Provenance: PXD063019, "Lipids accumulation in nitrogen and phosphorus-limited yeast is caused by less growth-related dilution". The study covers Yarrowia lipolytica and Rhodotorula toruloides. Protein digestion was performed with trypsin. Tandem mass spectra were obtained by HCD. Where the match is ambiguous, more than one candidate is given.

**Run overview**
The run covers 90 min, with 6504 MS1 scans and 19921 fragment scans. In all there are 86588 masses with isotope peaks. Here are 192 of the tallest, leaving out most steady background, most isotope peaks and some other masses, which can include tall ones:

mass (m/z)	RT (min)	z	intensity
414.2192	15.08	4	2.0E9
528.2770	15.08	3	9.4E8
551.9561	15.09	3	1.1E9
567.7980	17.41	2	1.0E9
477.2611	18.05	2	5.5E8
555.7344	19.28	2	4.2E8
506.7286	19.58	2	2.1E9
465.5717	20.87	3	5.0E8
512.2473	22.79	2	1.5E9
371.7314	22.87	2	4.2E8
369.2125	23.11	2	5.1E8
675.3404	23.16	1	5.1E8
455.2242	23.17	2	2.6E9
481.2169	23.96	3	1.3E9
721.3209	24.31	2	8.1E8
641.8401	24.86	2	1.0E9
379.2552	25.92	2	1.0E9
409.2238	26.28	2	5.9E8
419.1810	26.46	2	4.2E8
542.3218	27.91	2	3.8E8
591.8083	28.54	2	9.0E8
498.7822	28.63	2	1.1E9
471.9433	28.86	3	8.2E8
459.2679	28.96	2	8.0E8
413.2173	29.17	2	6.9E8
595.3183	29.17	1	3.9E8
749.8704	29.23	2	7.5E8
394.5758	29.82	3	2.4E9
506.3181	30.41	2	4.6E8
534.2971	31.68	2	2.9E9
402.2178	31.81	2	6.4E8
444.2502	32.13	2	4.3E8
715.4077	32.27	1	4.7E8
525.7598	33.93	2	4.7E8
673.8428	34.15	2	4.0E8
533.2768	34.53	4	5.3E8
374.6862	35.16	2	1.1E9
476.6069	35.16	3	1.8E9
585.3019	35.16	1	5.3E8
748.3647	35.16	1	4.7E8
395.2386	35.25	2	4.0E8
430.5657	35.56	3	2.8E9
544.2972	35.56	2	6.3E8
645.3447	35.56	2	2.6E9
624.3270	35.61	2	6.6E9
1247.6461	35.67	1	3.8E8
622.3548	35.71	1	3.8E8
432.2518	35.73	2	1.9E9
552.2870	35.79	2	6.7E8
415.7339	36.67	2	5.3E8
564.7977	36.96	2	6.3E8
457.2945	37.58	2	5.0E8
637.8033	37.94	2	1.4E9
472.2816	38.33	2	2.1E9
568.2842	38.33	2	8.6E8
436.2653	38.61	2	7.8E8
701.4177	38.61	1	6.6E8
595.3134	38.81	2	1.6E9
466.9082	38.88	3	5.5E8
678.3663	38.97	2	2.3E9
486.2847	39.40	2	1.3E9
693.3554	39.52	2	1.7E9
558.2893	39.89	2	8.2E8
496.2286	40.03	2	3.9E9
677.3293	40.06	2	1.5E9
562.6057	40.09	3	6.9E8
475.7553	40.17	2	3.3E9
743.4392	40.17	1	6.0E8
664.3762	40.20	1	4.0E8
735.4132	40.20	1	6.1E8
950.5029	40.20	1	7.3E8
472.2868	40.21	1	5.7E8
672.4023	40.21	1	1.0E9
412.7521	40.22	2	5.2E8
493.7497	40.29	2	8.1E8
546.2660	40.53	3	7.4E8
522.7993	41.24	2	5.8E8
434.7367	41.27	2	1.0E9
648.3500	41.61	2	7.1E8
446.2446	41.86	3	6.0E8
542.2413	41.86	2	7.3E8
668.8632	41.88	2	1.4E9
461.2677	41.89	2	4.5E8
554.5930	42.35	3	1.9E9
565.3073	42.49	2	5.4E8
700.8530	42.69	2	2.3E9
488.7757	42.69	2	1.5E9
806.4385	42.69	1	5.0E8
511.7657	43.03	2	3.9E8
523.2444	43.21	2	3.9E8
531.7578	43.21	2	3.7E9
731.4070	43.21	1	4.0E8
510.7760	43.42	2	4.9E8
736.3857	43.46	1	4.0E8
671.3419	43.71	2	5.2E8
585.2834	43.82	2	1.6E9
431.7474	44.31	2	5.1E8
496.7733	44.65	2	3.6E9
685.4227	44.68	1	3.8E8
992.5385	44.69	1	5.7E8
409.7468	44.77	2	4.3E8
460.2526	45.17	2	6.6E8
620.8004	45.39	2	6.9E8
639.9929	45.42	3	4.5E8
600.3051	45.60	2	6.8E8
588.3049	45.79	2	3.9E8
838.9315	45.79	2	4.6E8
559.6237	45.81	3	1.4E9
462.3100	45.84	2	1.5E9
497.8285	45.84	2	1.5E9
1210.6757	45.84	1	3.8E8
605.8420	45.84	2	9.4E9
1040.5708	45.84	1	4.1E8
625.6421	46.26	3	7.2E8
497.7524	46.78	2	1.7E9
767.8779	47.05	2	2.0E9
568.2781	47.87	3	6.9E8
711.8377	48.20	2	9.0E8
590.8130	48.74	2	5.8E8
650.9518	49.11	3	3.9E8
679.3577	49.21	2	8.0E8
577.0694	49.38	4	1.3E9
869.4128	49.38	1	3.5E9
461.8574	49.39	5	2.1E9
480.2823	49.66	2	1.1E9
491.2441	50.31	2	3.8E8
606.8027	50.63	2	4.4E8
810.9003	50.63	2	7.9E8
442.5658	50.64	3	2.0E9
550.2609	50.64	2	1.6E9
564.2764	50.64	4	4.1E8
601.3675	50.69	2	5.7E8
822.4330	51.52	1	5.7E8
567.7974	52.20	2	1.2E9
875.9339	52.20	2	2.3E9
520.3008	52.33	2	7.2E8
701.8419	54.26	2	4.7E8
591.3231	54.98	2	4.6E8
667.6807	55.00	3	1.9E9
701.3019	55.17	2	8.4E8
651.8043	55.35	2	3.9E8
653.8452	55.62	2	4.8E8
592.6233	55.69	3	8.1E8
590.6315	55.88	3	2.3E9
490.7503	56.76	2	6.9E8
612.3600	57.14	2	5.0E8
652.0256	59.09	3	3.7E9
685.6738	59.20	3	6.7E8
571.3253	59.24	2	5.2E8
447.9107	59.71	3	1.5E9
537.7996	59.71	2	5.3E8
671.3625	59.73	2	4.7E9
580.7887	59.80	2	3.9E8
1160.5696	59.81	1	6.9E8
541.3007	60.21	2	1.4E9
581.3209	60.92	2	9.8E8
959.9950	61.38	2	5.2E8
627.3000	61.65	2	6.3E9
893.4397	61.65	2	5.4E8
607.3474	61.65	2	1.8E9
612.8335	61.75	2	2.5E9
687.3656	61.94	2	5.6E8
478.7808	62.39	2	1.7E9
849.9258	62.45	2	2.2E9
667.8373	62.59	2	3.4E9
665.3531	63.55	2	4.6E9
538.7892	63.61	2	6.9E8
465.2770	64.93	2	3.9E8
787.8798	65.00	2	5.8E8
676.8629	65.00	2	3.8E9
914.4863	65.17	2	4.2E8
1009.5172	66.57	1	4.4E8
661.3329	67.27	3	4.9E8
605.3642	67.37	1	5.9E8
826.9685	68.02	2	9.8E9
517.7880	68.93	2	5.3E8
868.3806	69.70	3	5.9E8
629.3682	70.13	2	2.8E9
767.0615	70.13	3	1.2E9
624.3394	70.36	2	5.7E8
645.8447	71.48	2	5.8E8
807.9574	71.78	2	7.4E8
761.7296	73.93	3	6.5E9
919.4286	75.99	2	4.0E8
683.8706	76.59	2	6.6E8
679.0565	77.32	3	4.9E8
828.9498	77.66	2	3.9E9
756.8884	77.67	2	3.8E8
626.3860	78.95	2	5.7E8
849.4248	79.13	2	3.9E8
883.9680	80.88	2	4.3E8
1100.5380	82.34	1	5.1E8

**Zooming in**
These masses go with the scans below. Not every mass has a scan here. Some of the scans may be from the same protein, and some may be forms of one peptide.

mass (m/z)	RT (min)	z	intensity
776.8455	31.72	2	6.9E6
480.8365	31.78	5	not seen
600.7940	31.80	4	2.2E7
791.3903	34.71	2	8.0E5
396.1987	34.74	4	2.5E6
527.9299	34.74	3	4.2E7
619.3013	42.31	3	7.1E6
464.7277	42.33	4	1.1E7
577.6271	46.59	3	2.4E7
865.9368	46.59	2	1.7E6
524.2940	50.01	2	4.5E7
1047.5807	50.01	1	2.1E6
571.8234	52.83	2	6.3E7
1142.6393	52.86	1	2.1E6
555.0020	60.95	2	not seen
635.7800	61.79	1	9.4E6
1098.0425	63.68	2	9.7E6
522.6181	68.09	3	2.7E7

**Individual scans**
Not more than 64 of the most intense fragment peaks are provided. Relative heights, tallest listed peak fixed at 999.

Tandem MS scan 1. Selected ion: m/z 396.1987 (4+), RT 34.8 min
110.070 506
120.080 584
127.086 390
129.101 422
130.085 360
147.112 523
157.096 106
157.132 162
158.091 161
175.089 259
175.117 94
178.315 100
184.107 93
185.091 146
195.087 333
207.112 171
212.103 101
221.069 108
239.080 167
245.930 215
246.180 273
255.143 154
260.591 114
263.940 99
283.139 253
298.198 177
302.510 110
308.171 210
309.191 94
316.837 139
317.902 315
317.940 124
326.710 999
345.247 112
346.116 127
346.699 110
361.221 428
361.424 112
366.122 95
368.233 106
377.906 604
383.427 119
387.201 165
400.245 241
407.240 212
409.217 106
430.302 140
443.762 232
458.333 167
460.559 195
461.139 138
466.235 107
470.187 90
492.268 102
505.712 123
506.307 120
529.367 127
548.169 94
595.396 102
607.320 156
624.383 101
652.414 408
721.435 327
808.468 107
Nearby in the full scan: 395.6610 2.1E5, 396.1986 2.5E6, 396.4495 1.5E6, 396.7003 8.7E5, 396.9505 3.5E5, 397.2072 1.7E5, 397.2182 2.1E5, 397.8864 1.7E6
Proposed sequence: NAGHDSNSFGHLVVK
Confidence: 99%
Peaks accounted for:
110.070 506 immonium H
120.080 584 immonium F
127.086 390 ?
129.101 422 y(1)-18
130.085 360 y(1)-17
147.112 523 y(1)
157.096 106 ?
157.132 162 ?
158.091 161 a(2)
175.089 259 ?
175.117 94 ?
178.315 100 ?
184.107 93 ?
185.091 146 ?
195.087 333 ?
207.112 171 ?
212.103 101 ?
221.069 108 ?
239.080 167 ?
245.930 215 ?
246.180 273 y(2)
255.143 154 ?
260.591 114 ?
263.940 99 ?
283.139 253 ?
298.198 177 y(5)^2
302.510 110 ?
308.171 210 int GHL
309.191 94 ?
316.837 139 ?
317.902 315 ?
317.940 124 ?
326.710 999 y(6)^2
345.247 112 y(3)
346.116 127 ?
346.699 110 ?
361.221 428 ?
361.424 112 ?
366.122 95 ?
368.233 106 ?
377.906 604 ?
383.427 119 ?
387.201 165 ?
400.245 241 y(7)^2
407.240 212 int GHLV
409.217 106 ?
430.302 140 ?
443.762 232 y(8)^2
458.333 167 y(4)
460.559 195 ?
461.139 138 ?
466.235 107 y(13)^3
470.187 90 ?
492.268 102 y(9)-17^2
505.712 123 ?
506.307 120 ?
529.367 127 ?
548.169 94 ?
595.396 102 y(5)
607.320 156 ?
624.383 101 ?
652.414 408 y(6)
721.435 327 ?
808.468 107 ?

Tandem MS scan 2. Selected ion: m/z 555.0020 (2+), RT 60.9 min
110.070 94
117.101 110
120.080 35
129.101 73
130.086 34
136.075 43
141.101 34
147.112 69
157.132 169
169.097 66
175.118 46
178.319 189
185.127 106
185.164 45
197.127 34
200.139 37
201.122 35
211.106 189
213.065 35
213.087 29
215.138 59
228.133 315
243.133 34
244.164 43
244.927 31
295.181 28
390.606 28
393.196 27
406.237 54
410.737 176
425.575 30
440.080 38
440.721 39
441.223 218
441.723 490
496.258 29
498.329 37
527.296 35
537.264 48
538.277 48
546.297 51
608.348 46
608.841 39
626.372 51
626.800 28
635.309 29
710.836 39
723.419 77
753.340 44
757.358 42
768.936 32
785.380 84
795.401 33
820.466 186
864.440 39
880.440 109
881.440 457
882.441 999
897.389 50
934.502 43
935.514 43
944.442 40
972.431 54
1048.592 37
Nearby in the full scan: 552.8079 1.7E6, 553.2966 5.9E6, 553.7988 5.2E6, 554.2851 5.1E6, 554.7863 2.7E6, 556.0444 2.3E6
Proposed sequence: unidentified

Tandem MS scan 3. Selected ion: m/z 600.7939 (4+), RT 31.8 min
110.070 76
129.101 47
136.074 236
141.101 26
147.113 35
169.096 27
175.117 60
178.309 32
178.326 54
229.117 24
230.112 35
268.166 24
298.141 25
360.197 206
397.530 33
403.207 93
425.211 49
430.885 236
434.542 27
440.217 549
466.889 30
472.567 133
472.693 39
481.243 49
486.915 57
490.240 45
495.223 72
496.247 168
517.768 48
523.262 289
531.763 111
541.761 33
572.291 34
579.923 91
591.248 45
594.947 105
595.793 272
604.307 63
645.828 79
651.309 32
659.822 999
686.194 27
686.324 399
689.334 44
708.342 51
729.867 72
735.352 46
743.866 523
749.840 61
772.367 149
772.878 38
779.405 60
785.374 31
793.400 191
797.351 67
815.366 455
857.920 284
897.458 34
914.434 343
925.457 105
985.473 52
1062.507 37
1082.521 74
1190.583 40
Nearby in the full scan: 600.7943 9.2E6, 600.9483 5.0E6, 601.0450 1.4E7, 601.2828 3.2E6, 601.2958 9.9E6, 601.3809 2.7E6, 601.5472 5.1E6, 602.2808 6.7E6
Proposed sequence: FRADAQHVHQQPAVEYYGQR
Confidence: 99%
Peaks accounted for:
110.070 76 immonium H
129.101 47 ?
136.074 236 immonium Y
141.101 26 int PA-28
147.113 35 ?
169.096 27 int PA
175.117 60 y(1)
178.309 32 ?
178.326 54 ?
229.117 24 int VE
230.112 35 ?
268.166 24 int PAV
298.141 25 ?
360.197 206 y(3)
397.530 33 b(10)^3
403.207 93 ?
425.211 49 int QQPA
430.885 236 ?
434.542 27 ?
440.217 549 b(11)^3
466.889 30 ?
472.567 133 b(12)^3
472.693 39 ?
481.243 49 ?
486.915 57 ?
490.240 45 b(4)
495.223 72 ?
496.247 168 b(13)^3
517.768 48 ?
523.262 289 y(4)
531.763 111 b(9)^2
541.761 33 y(9)^2
572.291 34 ?
579.923 91 ?
591.248 45 ?
594.947 105 ?
595.793 272 b(10)^2
604.307 63 ?
645.828 79 ?
651.309 32 b(11)-17^2
659.822 999 b(11)^2
686.194 27 ?
686.324 399 y(5)
689.334 44 b(6)
708.342 51 b(12)^2
729.867 72 ?
735.352 46 b(13)-17^2
743.866 523 b(13)^2
749.840 61 ?
772.367 149 ?
772.878 38 ?
779.405 60 ?
785.374 31 ?
793.400 191 b(14)^2
797.351 67 y(6)-18
815.366 455 y(6)
857.920 284 b(15)^2
897.458 34 ?
914.434 343 y(7)
925.457 105 b(8)
985.473 52 y(8)
1062.507 37 ?
1082.521 74 y(9)
1190.583 40 b(10)

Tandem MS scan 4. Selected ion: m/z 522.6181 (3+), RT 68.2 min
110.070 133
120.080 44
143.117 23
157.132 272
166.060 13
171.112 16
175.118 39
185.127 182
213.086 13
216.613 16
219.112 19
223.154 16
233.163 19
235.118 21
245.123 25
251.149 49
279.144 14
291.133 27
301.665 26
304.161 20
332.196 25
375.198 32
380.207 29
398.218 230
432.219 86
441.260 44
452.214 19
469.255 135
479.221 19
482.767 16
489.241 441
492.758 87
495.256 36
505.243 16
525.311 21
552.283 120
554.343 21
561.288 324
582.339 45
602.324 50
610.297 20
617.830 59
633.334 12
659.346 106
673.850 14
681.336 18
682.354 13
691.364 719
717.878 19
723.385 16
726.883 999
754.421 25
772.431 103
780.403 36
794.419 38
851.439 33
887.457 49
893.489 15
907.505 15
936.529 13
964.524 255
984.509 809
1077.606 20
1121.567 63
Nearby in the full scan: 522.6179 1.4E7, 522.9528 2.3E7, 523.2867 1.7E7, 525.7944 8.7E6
Proposed sequence: IAFIHPDLGLGGAER
Confidence: 99%
Peaks accounted for:
110.070 133 immonium H
120.080 44 immonium F
143.117 23 int LG-28
157.132 272 a(2)
166.060 13 ?
171.112 16 int LG
175.118 39 y(1)
185.127 182 b(2)
213.086 13 int PD
216.613 16 y(4)^2
219.112 19 int AF
223.154 16 int IH-28
233.163 19 ?
235.118 21 int HP
245.123 25 y(5)^2
251.149 49 int IH
279.144 14 ?
291.133 27 ?
301.665 26 y(6)^2
304.161 20 y(2)
332.196 25 b(3)
375.198 32 y(3)
380.207 29 ?
398.218 230 int FIH
432.219 86 y(4)
441.260 44 ?
452.214 19 ?
469.255 135 int AFIH
479.221 19 ?
482.767 16 b(9)^2
489.241 441 y(5)
492.758 87 y(10)^2
495.256 36 ?
505.243 16 ?
525.311 21 ?
552.283 120 y(11)-18^2
554.343 21 a(5)
561.288 324 y(11)^2
582.339 45 b(5)
602.324 50 y(6)
610.297 20 ?
617.830 59 y(12)^2
633.334 12 ?
659.346 106 y(7)
673.850 14 ?
681.336 18 ?
682.354 13 y(13)-18^2
691.364 719 y(13)^2
717.878 19 y(14)-18^2
723.385 16 ?
726.883 999 y(14)^2
754.421 25 y(8)-18
772.431 103 y(8)
780.403 36 ?
794.419 38 b(7)
851.439 33 ?
887.457 49 y(9)
893.489 15 ?
907.505 15 b(8)
936.529 13 a(9)
964.524 255 b(9)
984.509 809 y(10)
1077.606 20 b(10)
1121.567 63 y(11)

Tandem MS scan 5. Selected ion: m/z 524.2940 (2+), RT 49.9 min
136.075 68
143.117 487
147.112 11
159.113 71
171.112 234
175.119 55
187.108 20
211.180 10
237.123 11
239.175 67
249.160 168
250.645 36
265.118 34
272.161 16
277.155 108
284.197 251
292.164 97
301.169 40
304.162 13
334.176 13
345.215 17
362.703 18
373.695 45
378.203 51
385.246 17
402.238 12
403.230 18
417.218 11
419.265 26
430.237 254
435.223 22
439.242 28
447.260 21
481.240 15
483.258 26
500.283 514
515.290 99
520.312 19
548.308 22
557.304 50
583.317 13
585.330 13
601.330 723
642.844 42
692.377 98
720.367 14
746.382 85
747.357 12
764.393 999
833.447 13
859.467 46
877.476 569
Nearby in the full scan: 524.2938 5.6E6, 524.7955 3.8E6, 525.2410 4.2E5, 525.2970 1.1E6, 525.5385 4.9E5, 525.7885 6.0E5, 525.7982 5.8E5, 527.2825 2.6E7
Proposed sequence: GILYTPVER
Confidence: 99%
Peaks accounted for:
136.075 68 immonium Y
143.117 487 a(2)
147.112 11 ?
159.113 71 ?
171.112 234 b(2)
175.119 55 y(1)
187.108 20 ?
211.180 10 ?
237.123 11 int YT-28
239.175 67 ?
249.160 168 int LY-28
250.645 36 y(4)^2
265.118 34 int YT
272.161 16 ?
277.155 108 int LY
284.197 251 b(3)
292.164 97 y(5)-18^2
301.169 40 y(5)^2
304.162 13 y(2)
334.176 13 ?
345.215 17 ?
362.703 18 ?
373.695 45 y(6)-18^2
378.203 51 int LYT
385.246 17 ?
402.238 12 ?
403.230 18 y(3)
417.218 11 ?
419.265 26 a(4)
430.237 254 y(7)-18^2
435.223 22 ?
439.242 28 y(7)^2
447.260 21 b(4)
481.240 15 ?
483.258 26 y(4)-17
500.283 514 y(4)
515.290 99 precursor-18^2
520.312 19 a(5)
548.308 22 b(5)
557.304 50 ?
583.317 13 y(5)-18
585.330 13 ?
601.330 723 y(5)
642.844 42 ?
692.377 98 ?
720.367 14 ?
746.382 85 y(6)-18
747.357 12 ?
764.393 999 y(6)
833.447 13 ?
859.467 46 y(7)-18
877.476 569 y(7)

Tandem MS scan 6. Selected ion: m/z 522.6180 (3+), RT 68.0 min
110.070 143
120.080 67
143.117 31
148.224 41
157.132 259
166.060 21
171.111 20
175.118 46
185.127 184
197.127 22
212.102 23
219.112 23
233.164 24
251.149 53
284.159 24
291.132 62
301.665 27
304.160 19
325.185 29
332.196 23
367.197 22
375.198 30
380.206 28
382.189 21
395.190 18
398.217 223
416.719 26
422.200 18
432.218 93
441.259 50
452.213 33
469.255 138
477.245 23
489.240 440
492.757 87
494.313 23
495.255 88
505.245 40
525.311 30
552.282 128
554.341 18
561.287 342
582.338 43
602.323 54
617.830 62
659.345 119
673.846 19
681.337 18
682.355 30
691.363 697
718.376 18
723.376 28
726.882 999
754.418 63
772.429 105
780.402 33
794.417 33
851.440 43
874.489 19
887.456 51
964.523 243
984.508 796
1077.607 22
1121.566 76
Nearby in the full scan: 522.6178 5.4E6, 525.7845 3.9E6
The same precursor as scan 4 and at about the same time. Recurring here: that scan's y(9), y(10), y(10)^2, y(11), y(11)^2, y(12)^2, y(13)^2 and y(14)^2.
Proposed sequence: IAFIHPDLGLGGAER
Confidence: 99%
Peaks accounted for:
110.070 143 immonium H
120.080 67 immonium F
143.117 31 int LG-28
148.224 41 ?
157.132 259 a(2)
166.060 21 ?
171.111 20 int LG
175.118 46 y(1)
185.127 184 b(2)
197.127 22 ?
212.102 23 ?
219.112 23 int AF
233.164 24 ?
251.149 53 int IH
284.159 24 ?
291.132 62 ?
301.665 27 y(6)^2
304.160 19 y(2)
325.185 29 ?
332.196 23 b(3)
367.197 22 ?
375.198 30 y(3)
380.206 28 ?
382.189 21 ?
395.190 18 ?
398.217 223 int FIH
416.719 26 ?
422.200 18 ?
432.218 93 y(4)
441.259 50 ?
452.213 33 ?
469.255 138 int AFIH
477.245 23 ?
489.240 440 y(5)
492.757 87 y(10)^2
494.313 23 ?
495.255 88 ?
505.245 40 ?
525.311 30 ?
552.282 128 y(11)-18^2
554.341 18 a(5)
561.287 342 y(11)^2
582.338 43 b(5)
602.323 54 y(6)
617.830 62 y(12)^2
659.345 119 y(7)
673.846 19 ?
681.337 18 ?
682.355 30 y(13)-18^2
691.363 697 y(13)^2
718.376 18 ?
723.376 28 ?
726.882 999 y(14)^2
754.418 63 y(8)-18
772.429 105 y(8)
780.402 33 ?
794.417 33 b(7)
851.440 43 ?
874.489 19 ?
887.456 51 y(9)
964.523 243 b(9)
984.508 796 y(10)
1077.607 22 b(10)
1121.566 76 y(11)

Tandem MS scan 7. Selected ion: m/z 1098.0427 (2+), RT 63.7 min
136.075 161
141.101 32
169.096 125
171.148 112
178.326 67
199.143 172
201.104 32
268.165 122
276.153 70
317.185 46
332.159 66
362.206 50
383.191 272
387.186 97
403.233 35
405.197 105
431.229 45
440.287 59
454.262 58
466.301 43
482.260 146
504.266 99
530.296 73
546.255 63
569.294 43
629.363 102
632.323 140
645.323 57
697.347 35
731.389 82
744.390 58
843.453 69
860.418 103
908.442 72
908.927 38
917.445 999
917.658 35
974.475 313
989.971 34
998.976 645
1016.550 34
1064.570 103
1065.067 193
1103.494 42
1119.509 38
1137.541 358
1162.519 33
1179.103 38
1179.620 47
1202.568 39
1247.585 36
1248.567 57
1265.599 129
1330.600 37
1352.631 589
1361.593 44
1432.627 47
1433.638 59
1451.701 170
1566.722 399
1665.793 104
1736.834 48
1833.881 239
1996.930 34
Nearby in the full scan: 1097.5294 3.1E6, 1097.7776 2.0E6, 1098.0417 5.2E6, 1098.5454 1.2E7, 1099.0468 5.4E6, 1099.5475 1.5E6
Proposed sequence: VVYPAVDVSQYGGEVQVEEK
Confidence: 99%
Peaks accounted for:
136.075 161 immonium Y
141.101 32 int PA-28
169.096 125 int PA
171.148 112 a(2)
178.326 67 ?
199.143 172 b(2)
201.104 32 ?
268.165 122 int PAV
276.153 70 y(2)
317.185 46 ?
332.159 66 int YPA
362.206 50 b(3)
383.191 272 int PAVD
387.186 97 y(3)-18
403.233 35 ?
405.197 105 y(3)
431.229 45 int VYPA
440.287 59 ?
454.262 58 ?
466.301 43 ?
482.260 146 int PAVDV
504.266 99 y(4)
530.296 73 b(5)
546.255 63 ?
569.294 43 int PAVDVS
629.363 102 b(6)
632.323 140 y(5)
645.323 57 ?
697.347 35 ?
731.389 82 y(6)
744.390 58 b(7)
843.453 69 b(8)
860.418 103 ?
908.442 72 y(17)-18^2
908.927 38 y(17)-17^2
917.445 999 y(8)
917.658 35 ?
974.475 313 y(9)
989.971 34 y(18)-18^2
998.976 645 y(18)^2
1016.550 34 ?
1064.570 103 ?
1065.067 193 ?
1103.494 42 ?
1119.509 38 ?
1137.541 358 y(10)
1162.519 33 ?
1179.103 38 ?
1179.620 47 ?
1202.568 39 ?
1247.585 36 y(11)-18
1248.567 57 y(11)-17
1265.599 129 y(11)
1330.600 37 ?
1352.631 589 y(12)
1361.593 44 ?
1432.627 47 ?
1433.638 59 ?
1451.701 170 y(13)
1566.722 399 y(14)
1665.793 104 y(15)
1736.834 48 y(16)
1833.881 239 y(17)
1996.930 34 y(18)

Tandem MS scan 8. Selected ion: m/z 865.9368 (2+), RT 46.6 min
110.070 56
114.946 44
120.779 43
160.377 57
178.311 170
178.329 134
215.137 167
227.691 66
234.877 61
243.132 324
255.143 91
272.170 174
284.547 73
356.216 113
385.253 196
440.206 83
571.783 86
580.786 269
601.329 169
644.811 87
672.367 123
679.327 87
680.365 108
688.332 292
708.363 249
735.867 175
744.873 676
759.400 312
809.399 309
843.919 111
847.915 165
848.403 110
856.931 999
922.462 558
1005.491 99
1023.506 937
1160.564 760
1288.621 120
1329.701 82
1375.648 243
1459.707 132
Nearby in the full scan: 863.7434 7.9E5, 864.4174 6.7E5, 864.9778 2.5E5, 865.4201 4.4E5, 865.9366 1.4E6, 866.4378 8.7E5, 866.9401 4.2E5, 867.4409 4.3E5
Proposed sequence: LELSQHTYSASELPR
Confidence: 99%
Peaks accounted for:
110.070 56 immonium H
114.946 44 ?
120.779 43 ?
160.377 57 ?
178.311 170 ?
178.329 134 ?
215.137 167 a(2)
227.691 66 ?
234.877 61 ?
243.132 324 b(2)
255.143 91 y(2)-17
272.170 174 y(2)
284.547 73 ?
356.216 113 b(3)
385.253 196 y(3)
440.206 83 ?
571.783 86 y(10)-18^2
580.786 269 y(10)^2
601.329 169 y(5)
644.811 87 y(11)^2
672.367 123 y(6)
679.327 87 y(12)-18^2
680.365 108 a(6)
688.332 292 y(12)^2
708.363 249 b(6)
735.867 175 y(13)-18^2
744.873 676 y(13)^2
759.400 312 y(7)
809.399 309 ?
843.919 111 ?
847.915 165 ?
848.403 110 ?
856.931 999 precursor-18^2
922.462 558 y(8)
1005.491 99 y(9)-18
1023.506 937 y(9)
1160.564 760 y(10)
1288.621 120 y(11)
1329.701 82 ?
1375.648 243 y(12)
1459.707 132 b(13)

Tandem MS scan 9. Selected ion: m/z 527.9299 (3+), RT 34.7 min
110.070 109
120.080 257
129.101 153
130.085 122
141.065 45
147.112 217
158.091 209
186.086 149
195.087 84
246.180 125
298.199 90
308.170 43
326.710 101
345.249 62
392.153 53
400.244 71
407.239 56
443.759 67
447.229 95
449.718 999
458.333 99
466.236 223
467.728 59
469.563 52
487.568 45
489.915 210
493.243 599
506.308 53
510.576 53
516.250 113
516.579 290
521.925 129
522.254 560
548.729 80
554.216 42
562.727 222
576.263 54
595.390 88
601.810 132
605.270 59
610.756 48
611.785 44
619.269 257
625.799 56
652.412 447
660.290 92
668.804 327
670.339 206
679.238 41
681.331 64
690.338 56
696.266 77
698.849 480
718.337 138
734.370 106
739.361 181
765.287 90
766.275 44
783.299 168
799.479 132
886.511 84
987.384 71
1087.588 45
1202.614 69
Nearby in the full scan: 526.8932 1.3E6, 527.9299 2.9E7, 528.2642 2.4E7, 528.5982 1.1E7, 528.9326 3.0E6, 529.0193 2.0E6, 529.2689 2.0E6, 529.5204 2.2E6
The same neutral mass as scan 1, at another charge and at about the same time. The peaks in common include that scan's y(4), y(5), y(5)^2, y(6), y(6)^2, y(7)^2, y(8)^2 and y(13)^3.
Proposed sequence: NAGHDSNSFGHLVVK
Confidence: 99%
Peaks accounted for:
110.070 109 immonium H
120.080 257 immonium F
129.101 153 y(1)-18
130.085 122 y(1)-17
141.065 45 ?
147.112 217 y(1)
158.091 209 a(2)
186.086 149 b(2)
195.087 84 int GH
246.180 125 y(2)
298.199 90 y(5)^2
308.170 43 int GHL
326.710 101 y(6)^2
345.249 62 y(3)
392.153 53 b(8)^2
400.244 71 y(7)^2
407.239 56 int GHLV
443.759 67 y(8)^2
447.229 95 y(12)^3
449.718 999 ?
458.333 99 y(4)
466.236 223 y(13)^3
467.728 59 ?
469.563 52 ?
487.568 45 ?
489.915 210 y(14)^3
493.243 599 ?
506.308 53 ?
510.576 53 ?
516.250 113 ?
516.579 290 ?
521.925 129 precursor-18^3
522.254 560 precursor-17^3
548.729 80 ?
554.216 42 b(11)-17^2
562.727 222 b(11)^2
576.263 54 ?
595.390 88 y(5)
601.810 132 y(11)^2
605.270 59 ?
610.756 48 b(12)-17^2
611.785 44 ?
619.269 257 b(12)^2
625.799 56 ?
652.412 447 y(6)
660.290 92 b(13)-17^2
668.804 327 b(13)^2
670.339 206 y(12)^2
679.238 41 b(7)-17
681.331 64 ?
690.338 56 y(13)-17^2
696.266 77 b(7)
698.849 480 y(13)^2
718.337 138 b(14)^2
734.370 106 y(14)^2
739.361 181 ?
765.287 90 b(8)-18
766.275 44 b(8)-17
783.299 168 b(8)
799.479 132 y(7)
886.511 84 y(8)
987.384 71 b(10)
1087.588 45 y(10)
1202.614 69 y(11)

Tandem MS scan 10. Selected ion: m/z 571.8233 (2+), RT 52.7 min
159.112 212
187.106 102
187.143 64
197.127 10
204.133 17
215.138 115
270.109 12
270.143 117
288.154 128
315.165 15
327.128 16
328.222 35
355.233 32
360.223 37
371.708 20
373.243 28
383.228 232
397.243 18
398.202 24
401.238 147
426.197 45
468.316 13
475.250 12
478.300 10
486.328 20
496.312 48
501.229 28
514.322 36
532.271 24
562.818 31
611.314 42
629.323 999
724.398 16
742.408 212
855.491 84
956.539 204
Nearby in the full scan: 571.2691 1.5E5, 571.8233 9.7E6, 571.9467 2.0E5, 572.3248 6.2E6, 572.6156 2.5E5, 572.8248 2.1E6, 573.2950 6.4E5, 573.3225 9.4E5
Proposed sequence: SVTLIPGDGVGK
Confidence: 99%
Peaks accounted for:
159.112 212 a(2)
187.106 102 b(2)
187.143 64 int TL-28
197.127 10 int TL-18
204.133 17 y(2)
215.138 115 int TL
270.109 12 int PGD
270.143 117 b(3)-18
288.154 128 b(3)
315.165 15 y(7)^2
327.128 16 int PGDG
328.222 35 int TLI
355.233 32 ?
360.223 37 y(4)
371.708 20 y(8)^2
373.243 28 a(4)
383.228 232 b(4)-18
397.243 18 ?
398.202 24 ?
401.238 147 b(4)
426.197 45 int PGDGV
468.316 13 ?
475.250 12 y(5)
478.300 10 ?
486.328 20 a(5)
496.312 48 b(5)-18
501.229 28 ?
514.322 36 b(5)
532.271 24 y(6)
562.818 31 precursor-18^2
611.314 42 y(7)-18
629.323 999 y(7)
724.398 16 y(8)-18
742.408 212 y(8)
855.491 84 y(9)
956.539 204 y(10)

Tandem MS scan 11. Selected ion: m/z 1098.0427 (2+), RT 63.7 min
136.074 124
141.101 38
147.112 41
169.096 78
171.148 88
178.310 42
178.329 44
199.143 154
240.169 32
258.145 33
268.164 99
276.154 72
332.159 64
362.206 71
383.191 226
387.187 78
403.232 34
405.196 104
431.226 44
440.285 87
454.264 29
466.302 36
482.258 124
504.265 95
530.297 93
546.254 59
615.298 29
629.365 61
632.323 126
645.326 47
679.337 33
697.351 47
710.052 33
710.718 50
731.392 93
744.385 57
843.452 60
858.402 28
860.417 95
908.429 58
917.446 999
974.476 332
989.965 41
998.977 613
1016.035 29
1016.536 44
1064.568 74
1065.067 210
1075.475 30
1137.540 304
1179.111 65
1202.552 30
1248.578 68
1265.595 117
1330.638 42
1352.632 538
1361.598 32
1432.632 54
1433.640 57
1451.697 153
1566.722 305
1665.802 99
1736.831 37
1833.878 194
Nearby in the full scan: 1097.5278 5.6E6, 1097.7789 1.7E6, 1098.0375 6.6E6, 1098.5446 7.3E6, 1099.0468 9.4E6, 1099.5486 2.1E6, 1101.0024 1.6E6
Same precursor as scan 7 and at about the same time. The peaks in common include that scan's y(11), y(12), y(13), y(14), y(15), y(16), y(17) and y(18)^2.
Proposed sequence: VVYPAVDVSQYGGEVQVEEK
Confidence: 99%
Peaks accounted for:
136.074 124 immonium Y
141.101 38 int PA-28
147.112 41 y(1)
169.096 78 int PA
171.148 88 a(2)
178.310 42 ?
178.329 44 ?
199.143 154 b(2)
240.169 32 ?
258.145 33 y(2)-18
268.164 99 int PAV
276.154 72 y(2)
332.159 64 int YPA
362.206 71 b(3)
383.191 226 int PAVD
387.187 78 y(3)-18
403.232 34 ?
405.196 104 y(3)
431.226 44 int VYPA
440.285 87 ?
454.264 29 ?
466.302 36 ?
482.258 124 int PAVDV
504.265 95 y(4)
530.297 93 b(5)
546.254 59 ?
615.298 29 y(5)-17
629.365 61 b(6)
632.323 126 y(5)
645.326 47 ?
679.337 33 ?
697.351 47 ?
710.052 33 ?
710.718 50 ?
731.392 93 y(6)
744.385 57 b(7)
843.452 60 b(8)
858.402 28 ?
860.417 95 ?
908.429 58 ?
917.446 999 y(8)
974.476 332 y(9)
989.965 41 y(18)-18^2
998.977 613 y(18)^2
1016.035 29 ?
1016.536 44 ?
1064.568 74 ?
1065.067 210 ?
1075.475 30 ?
1137.540 304 y(10)
1179.111 65 ?
1202.552 30 ?
1248.578 68 y(11)-17
1265.595 117 y(11)
1330.638 42 ?
1352.632 538 y(12)
1361.598 32 ?
1432.632 54 ?
1433.640 57 ?
1451.697 153 y(13)
1566.722 305 y(14)
1665.802 99 y(15)
1736.831 37 y(16)
1833.878 194 y(17)

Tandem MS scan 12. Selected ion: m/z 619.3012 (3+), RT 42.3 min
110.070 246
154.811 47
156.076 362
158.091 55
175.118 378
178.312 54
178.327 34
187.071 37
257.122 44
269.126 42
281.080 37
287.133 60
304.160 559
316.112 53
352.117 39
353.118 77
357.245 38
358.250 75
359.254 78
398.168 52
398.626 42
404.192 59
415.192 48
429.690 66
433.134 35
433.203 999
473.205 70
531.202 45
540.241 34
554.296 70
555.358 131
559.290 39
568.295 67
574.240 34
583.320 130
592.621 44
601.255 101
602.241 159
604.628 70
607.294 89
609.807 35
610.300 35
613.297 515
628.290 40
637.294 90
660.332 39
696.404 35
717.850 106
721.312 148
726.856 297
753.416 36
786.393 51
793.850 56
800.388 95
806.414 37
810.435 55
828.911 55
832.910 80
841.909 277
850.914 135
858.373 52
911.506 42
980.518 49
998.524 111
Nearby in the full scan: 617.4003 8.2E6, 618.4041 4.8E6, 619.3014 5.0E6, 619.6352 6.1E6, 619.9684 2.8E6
Proposed sequence: IRTPDLGGTSHTTDFTH
Confidence: 99%
Peaks accounted for:
110.070 246 immonium H
154.811 47 ?
156.076 362 y(1)
158.091 55 ?
175.118 378 ?
178.312 54 ?
178.327 34 ?
187.071 37 ?
257.122 44 y(2)
269.126 42 ?
281.080 37 ?
287.133 60 ?
304.160 559 ?
316.112 53 ?
352.117 39 ?
353.118 77 ?
357.245 38 ?
358.250 75 ?
359.254 78 ?
398.168 52 ?
398.626 42 ?
404.192 59 y(3)
415.192 48 ?
429.690 66 y(7)^2
433.134 35 ?
433.203 999 ?
473.205 70 y(8)^2
531.202 45 ?
540.241 34 ?
554.296 70 ?
555.358 131 ?
559.290 39 b(11)-18^2
568.295 67 b(11)^2
574.240 34 ?
583.320 130 b(5)
592.621 44 ?
601.255 101 ?
602.241 159 ?
604.628 70 ?
607.294 89 ?
609.807 35 b(12)-18^2
610.300 35 b(12)-17^2
613.297 515 precursor-18^3
628.290 40 y(12)-18^2
637.294 90 y(12)^2
660.332 39 b(13)-18^2
696.404 35 b(6)
717.850 106 b(14)-18^2
721.312 148 y(6)
726.856 297 b(14)^2
753.416 36 b(7)
786.393 51 ?
793.850 56 y(15)^2
800.388 95 b(15)^2
806.414 37 ?
810.435 55 b(8)
828.911 55 ?
832.910 80 ?
841.909 277 b(16)-18^2
850.914 135 b(16)^2
858.373 52 y(7)
911.506 42 ?
980.518 49 b(10)-18
998.524 111 b(10)

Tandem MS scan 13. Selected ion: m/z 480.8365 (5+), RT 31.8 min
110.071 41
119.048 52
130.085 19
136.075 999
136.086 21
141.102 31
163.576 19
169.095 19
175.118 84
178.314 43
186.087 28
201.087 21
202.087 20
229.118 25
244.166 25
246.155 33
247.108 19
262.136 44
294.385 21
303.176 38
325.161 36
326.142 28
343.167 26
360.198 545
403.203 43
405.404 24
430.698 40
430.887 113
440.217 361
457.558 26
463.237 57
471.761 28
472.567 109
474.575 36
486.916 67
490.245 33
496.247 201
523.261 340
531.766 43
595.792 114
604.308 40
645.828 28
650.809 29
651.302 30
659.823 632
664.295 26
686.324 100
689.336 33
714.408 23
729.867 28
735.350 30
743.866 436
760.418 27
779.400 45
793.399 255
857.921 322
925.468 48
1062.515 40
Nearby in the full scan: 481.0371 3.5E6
Same neutral mass as scan 3, in a different charge state and at about the same time. Recurring here: scan 3's b(13)^2, b(13)^3, b(14)^2, b(15)^2, y(1), y(3), y(4) and y(5).
Proposed sequence: FRADAQHVHQQPAVEYYGQR
Confidence: 99%
Peaks accounted for:
110.071 41 immonium H
119.048 52 ?
130.085 19 ?
136.075 999 immonium Y
136.086 21 ?
141.102 31 int PA-28
163.576 19 ?
169.095 19 int PA
175.118 84 y(1)
178.314 43 ?
186.087 28 int GQ
201.087 21 ?
202.087 20 ?
229.118 25 int VE
244.166 25 ?
246.155 33 ?
247.108 19 ?
262.136 44 y(4)^2
294.385 21 ?
303.176 38 y(2)
325.161 36 ?
326.142 28 ?
343.167 26 ?
360.198 545 y(3)
403.203 43 ?
405.404 24 ?
430.698 40 ?
430.887 113 ?
440.217 361 b(11)^3
457.558 26 ?
463.237 57 b(8)^2
471.761 28 ?
472.567 109 b(12)^3
474.575 36 ?
486.916 67 ?
490.245 33 b(4)
496.247 201 b(13)^3
523.261 340 y(4)
531.766 43 b(9)^2
595.792 114 b(10)^2
604.308 40 ?
645.828 28 ?
650.809 29 ?
651.302 30 b(11)-17^2
659.823 632 b(11)^2
664.295 26 ?
686.324 100 y(5)
689.336 33 b(6)
714.408 23 ?
729.867 28 ?
735.350 30 b(13)-17^2
743.866 436 b(13)^2
760.418 27 ?
779.400 45 ?
793.399 255 b(14)^2
857.921 322 b(15)^2
925.468 48 b(8)
1062.515 40 b(9)

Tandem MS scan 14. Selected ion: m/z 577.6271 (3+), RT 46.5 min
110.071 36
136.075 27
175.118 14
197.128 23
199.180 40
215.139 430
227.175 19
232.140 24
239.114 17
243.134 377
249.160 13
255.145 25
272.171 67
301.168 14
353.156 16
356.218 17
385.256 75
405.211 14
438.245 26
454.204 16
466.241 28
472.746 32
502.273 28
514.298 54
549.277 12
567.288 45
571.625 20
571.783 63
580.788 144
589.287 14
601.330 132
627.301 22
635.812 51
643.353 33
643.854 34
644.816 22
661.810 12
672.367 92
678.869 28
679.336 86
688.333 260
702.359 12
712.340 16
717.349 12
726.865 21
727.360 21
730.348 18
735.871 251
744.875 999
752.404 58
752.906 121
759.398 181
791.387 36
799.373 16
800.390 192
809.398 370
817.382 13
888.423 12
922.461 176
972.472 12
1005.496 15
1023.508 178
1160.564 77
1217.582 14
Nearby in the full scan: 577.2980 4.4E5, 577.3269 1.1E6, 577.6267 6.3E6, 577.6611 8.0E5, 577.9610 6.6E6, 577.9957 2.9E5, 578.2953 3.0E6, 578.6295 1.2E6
The same neutral mass as scan 8, in a different charge state and at about the same time. Shared peaks include scan 8's y(7), y(8), y(9), y(10), y(10)^2, y(11)^2, y(12)^2 and y(13)^2.
Proposed sequence: LELSQHTYSASELPR
Confidence: 99%
Peaks accounted for:
110.071 36 immonium H
136.075 27 immonium Y
175.118 14 y(1)
197.128 23 ?
199.180 40 ?
215.139 430 a(2)
227.175 19 ?
232.140 24 ?
239.114 17 int HT
243.134 377 b(2)
249.160 13 ?
255.145 25 y(2)-17
272.171 67 y(2)
301.168 14 y(5)^2
353.156 16 int SQH
356.218 17 b(3)
385.256 75 y(3)
405.211 14 b(7)^2
438.245 26 ?
454.204 16 int SQHT
466.241 28 int LSQH
472.746 32 ?
502.273 28 ?
514.298 54 y(4)
549.277 12 ?
567.288 45 ?
571.625 20 precursor-18^3
571.783 63 y(10)-18^2
580.788 144 y(10)^2
589.287 14 ?
601.330 132 y(5)
627.301 22 ?
635.812 51 y(11)-18^2
643.353 33 ?
643.854 34 ?
644.816 22 y(11)^2
661.810 12 ?
672.367 92 y(6)
678.869 28 ?
679.336 86 ?
688.333 260 y(12)^2
702.359 12 ?
712.340 16 ?
717.349 12 ?
726.865 21 ?
727.360 21 ?
730.348 18 ?
735.871 251 y(13)-18^2
744.875 999 y(13)^2
752.404 58 ?
752.906 121 ?
759.398 181 y(7)
791.387 36 ?
799.373 16 ?
800.390 192 y(14)-18^2
809.398 370 y(14)^2
817.382 13 ?
888.423 12 ?
922.461 176 y(8)
972.472 12 b(8)
1005.496 15 y(9)-18
1023.508 178 y(9)
1160.564 77 y(10)
1217.582 14 b(11)

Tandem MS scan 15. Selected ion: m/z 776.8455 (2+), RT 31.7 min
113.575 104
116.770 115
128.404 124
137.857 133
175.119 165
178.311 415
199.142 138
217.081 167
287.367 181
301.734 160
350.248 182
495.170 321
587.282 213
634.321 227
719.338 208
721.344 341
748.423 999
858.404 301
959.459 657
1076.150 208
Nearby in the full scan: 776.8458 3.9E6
Proposed sequence: DTYDVTHSSGSLDR
Confidence: 99%
Peaks accounted for:
113.575 104 ?
116.770 115 ?
128.404 124 ?
137.857 133 ?
175.119 165 y(1)
178.311 415 ?
199.142 138 ?
217.081 167 b(2)
287.367 181 ?
301.734 160 ?
350.248 182 ?
495.170 321 b(4)
587.282 213 y(11)^2
634.321 227 y(6)
719.338 208 y(13)^2
721.344 341 y(7)
748.423 999 ?
858.404 301 y(8)
959.459 657 y(9)
1076.150 208 ?

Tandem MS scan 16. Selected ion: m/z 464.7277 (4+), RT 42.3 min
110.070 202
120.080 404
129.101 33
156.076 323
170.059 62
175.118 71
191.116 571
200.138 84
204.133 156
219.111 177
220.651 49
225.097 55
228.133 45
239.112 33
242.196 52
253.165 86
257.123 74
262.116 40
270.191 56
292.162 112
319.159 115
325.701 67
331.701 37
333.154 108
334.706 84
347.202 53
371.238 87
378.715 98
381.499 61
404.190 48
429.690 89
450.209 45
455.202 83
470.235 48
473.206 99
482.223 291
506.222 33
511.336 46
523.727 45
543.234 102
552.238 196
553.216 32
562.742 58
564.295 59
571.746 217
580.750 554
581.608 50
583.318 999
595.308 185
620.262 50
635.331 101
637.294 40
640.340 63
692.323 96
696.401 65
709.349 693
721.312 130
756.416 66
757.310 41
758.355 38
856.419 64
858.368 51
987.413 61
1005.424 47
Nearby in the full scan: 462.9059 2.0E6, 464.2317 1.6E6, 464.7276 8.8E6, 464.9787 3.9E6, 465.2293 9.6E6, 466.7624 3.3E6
The same neutral mass as scan 12, in a different charge state and at about the same time. Recurring here: scan 12's y(1), y(2), y(3), y(6), y(7), y(7)^2, y(8)^2 and y(12)^2.
Proposed sequence: IRTPDLGGTSHTTDFTH
Confidence: 99%
Peaks accounted for:
110.070 202 immonium H
120.080 404 immonium F
129.101 33 ?
156.076 323 y(1)
170.059 62 ?
175.118 71 ?
191.116 571 ?
200.138 84 ?
204.133 156 ?
219.111 177 ?
220.651 49 ?
225.097 55 int SH
228.133 45 int LGG
239.112 33 y(2)-18
242.196 52 a(2)
253.165 86 b(2)-17
257.123 74 y(2)
262.116 40 ?
270.191 56 b(2)
292.162 112 b(5)^2
319.159 115 ?
325.701 67 ?
331.701 37 ?
333.154 108 ?
334.706 84 ?
347.202 53 ?
371.238 87 b(3)
378.715 98 ?
381.499 61 ?
404.190 48 y(3)
429.690 89 y(7)^2
450.209 45 ?
455.202 83 ?
470.235 48 int RTPD
473.206 99 y(8)^2
482.223 291 ?
506.222 33 ?
511.336 46 ?
523.727 45 y(9)^2
543.234 102 y(10)-18^2
552.238 196 y(10)^2
553.216 32 ?
562.742 58 ?
564.295 59 ?
571.746 217 y(11)-18^2
580.750 554 y(11)^2
581.608 50 y(16)^3
583.318 999 b(5)
595.308 185 ?
620.262 50 y(5)
635.331 101 ?
637.294 40 y(12)^2
640.340 63 ?
692.323 96 ?
696.401 65 b(6)
709.349 693 ?
721.312 130 y(6)
756.416 66 ?
757.310 41 ?
758.355 38 ?
856.419 64 ?
858.368 51 y(7)
987.413 61 ?
1005.424 47 ?

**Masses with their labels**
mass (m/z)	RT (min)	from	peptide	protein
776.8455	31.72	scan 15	DTYDVTHSSGSLDR	Isocitrate dehydrogenase [NAD] subunit 1, mitochondrial (A0A511KF91)
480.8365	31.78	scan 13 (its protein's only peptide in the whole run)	FRADAQHVHQQPAVEYYGQR	NADH:flavin oxidoreductase/NADH oxidase N-terminal domain-containing protein (A0A0K3CCE2) (rests on one peptide)
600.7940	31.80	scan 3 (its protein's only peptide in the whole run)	FRADAQHVHQQPAVEYYGQR	NADH:flavin oxidoreductase/NADH oxidase N-terminal domain-containing protein (A0A0K3CCE2) (rests on one peptide)
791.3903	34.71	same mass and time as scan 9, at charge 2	NAGHDSNSFGHLVVK	RHTO0S10e07536g1_1 (A0A061B5Q5)
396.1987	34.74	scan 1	NAGHDSNSFGHLVVK	RHTO0S10e07536g1_1 (A0A061B5Q5)
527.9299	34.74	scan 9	NAGHDSNSFGHLVVK	RHTO0S10e07536g1_1 (A0A061B5Q5)
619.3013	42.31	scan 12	IRTPDLGGTSHTTDFTH	Isocitrate dehydrogenase [NAD] subunit 1, mitochondrial (A0A511KF91)
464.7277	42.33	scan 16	IRTPDLGGTSHTTDFTH	Isocitrate dehydrogenase [NAD] subunit 1, mitochondrial (A0A511KF91)
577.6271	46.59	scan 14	LELSQHTYSASELPR	Alpha-1,3/1,6-mannosyltransferase ALG2 (A0A2S9ZZR1)
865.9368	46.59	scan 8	LELSQHTYSASELPR	Alpha-1,3/1,6-mannosyltransferase ALG2 (A0A2S9ZZR1)
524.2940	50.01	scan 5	GILYTPVER	Isocitrate dehydrogenase [NAD] subunit 1, mitochondrial (A0A511KF91)
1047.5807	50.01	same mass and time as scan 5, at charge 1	GILYTPVER	Isocitrate dehydrogenase [NAD] subunit 1, mitochondrial (A0A511KF91)
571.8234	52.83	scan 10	SVTLIPGDGVGK	Isocitrate dehydrogenase [NAD] subunit 1, mitochondrial (A0A511KF91)
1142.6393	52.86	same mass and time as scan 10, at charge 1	SVTLIPGDGVGK	Isocitrate dehydrogenase [NAD] subunit 1, mitochondrial (A0A511KF91)
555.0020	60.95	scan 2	unknown	-
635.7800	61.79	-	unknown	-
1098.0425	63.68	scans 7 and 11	VVYPAVDVSQYGGEVQVEEK	Alpha-1,3/1,6-mannosyltransferase ALG2 (A0A2S9ZZR1)
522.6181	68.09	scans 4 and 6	IAFIHPDLGLGGAER	Alpha-1,3/1,6-mannosyltransferase ALG2 (A0A2S9ZZR1)

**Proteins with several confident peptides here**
- Scans 4, 6, 7, 8, 11 and 14: 3 peptides of Alpha-1,3/1,6-mannosyltransferase ALG2 (AAT19DRAFT_10095, A0A2S9ZZR1). These scans cover residues 44-58, 278-297 and 366-380 of its 592 residues.
- Scans 5, 10, 12, 15 and 16: 4 peptides of Isocitrate dehydrogenase [NAD] subunit 1, mitochondrial (Rt10032_c07g3058, A0A511KF91). These scans cover residues 42-53, 104-112, 350-366 and 1202-1215 of its 1662 residues.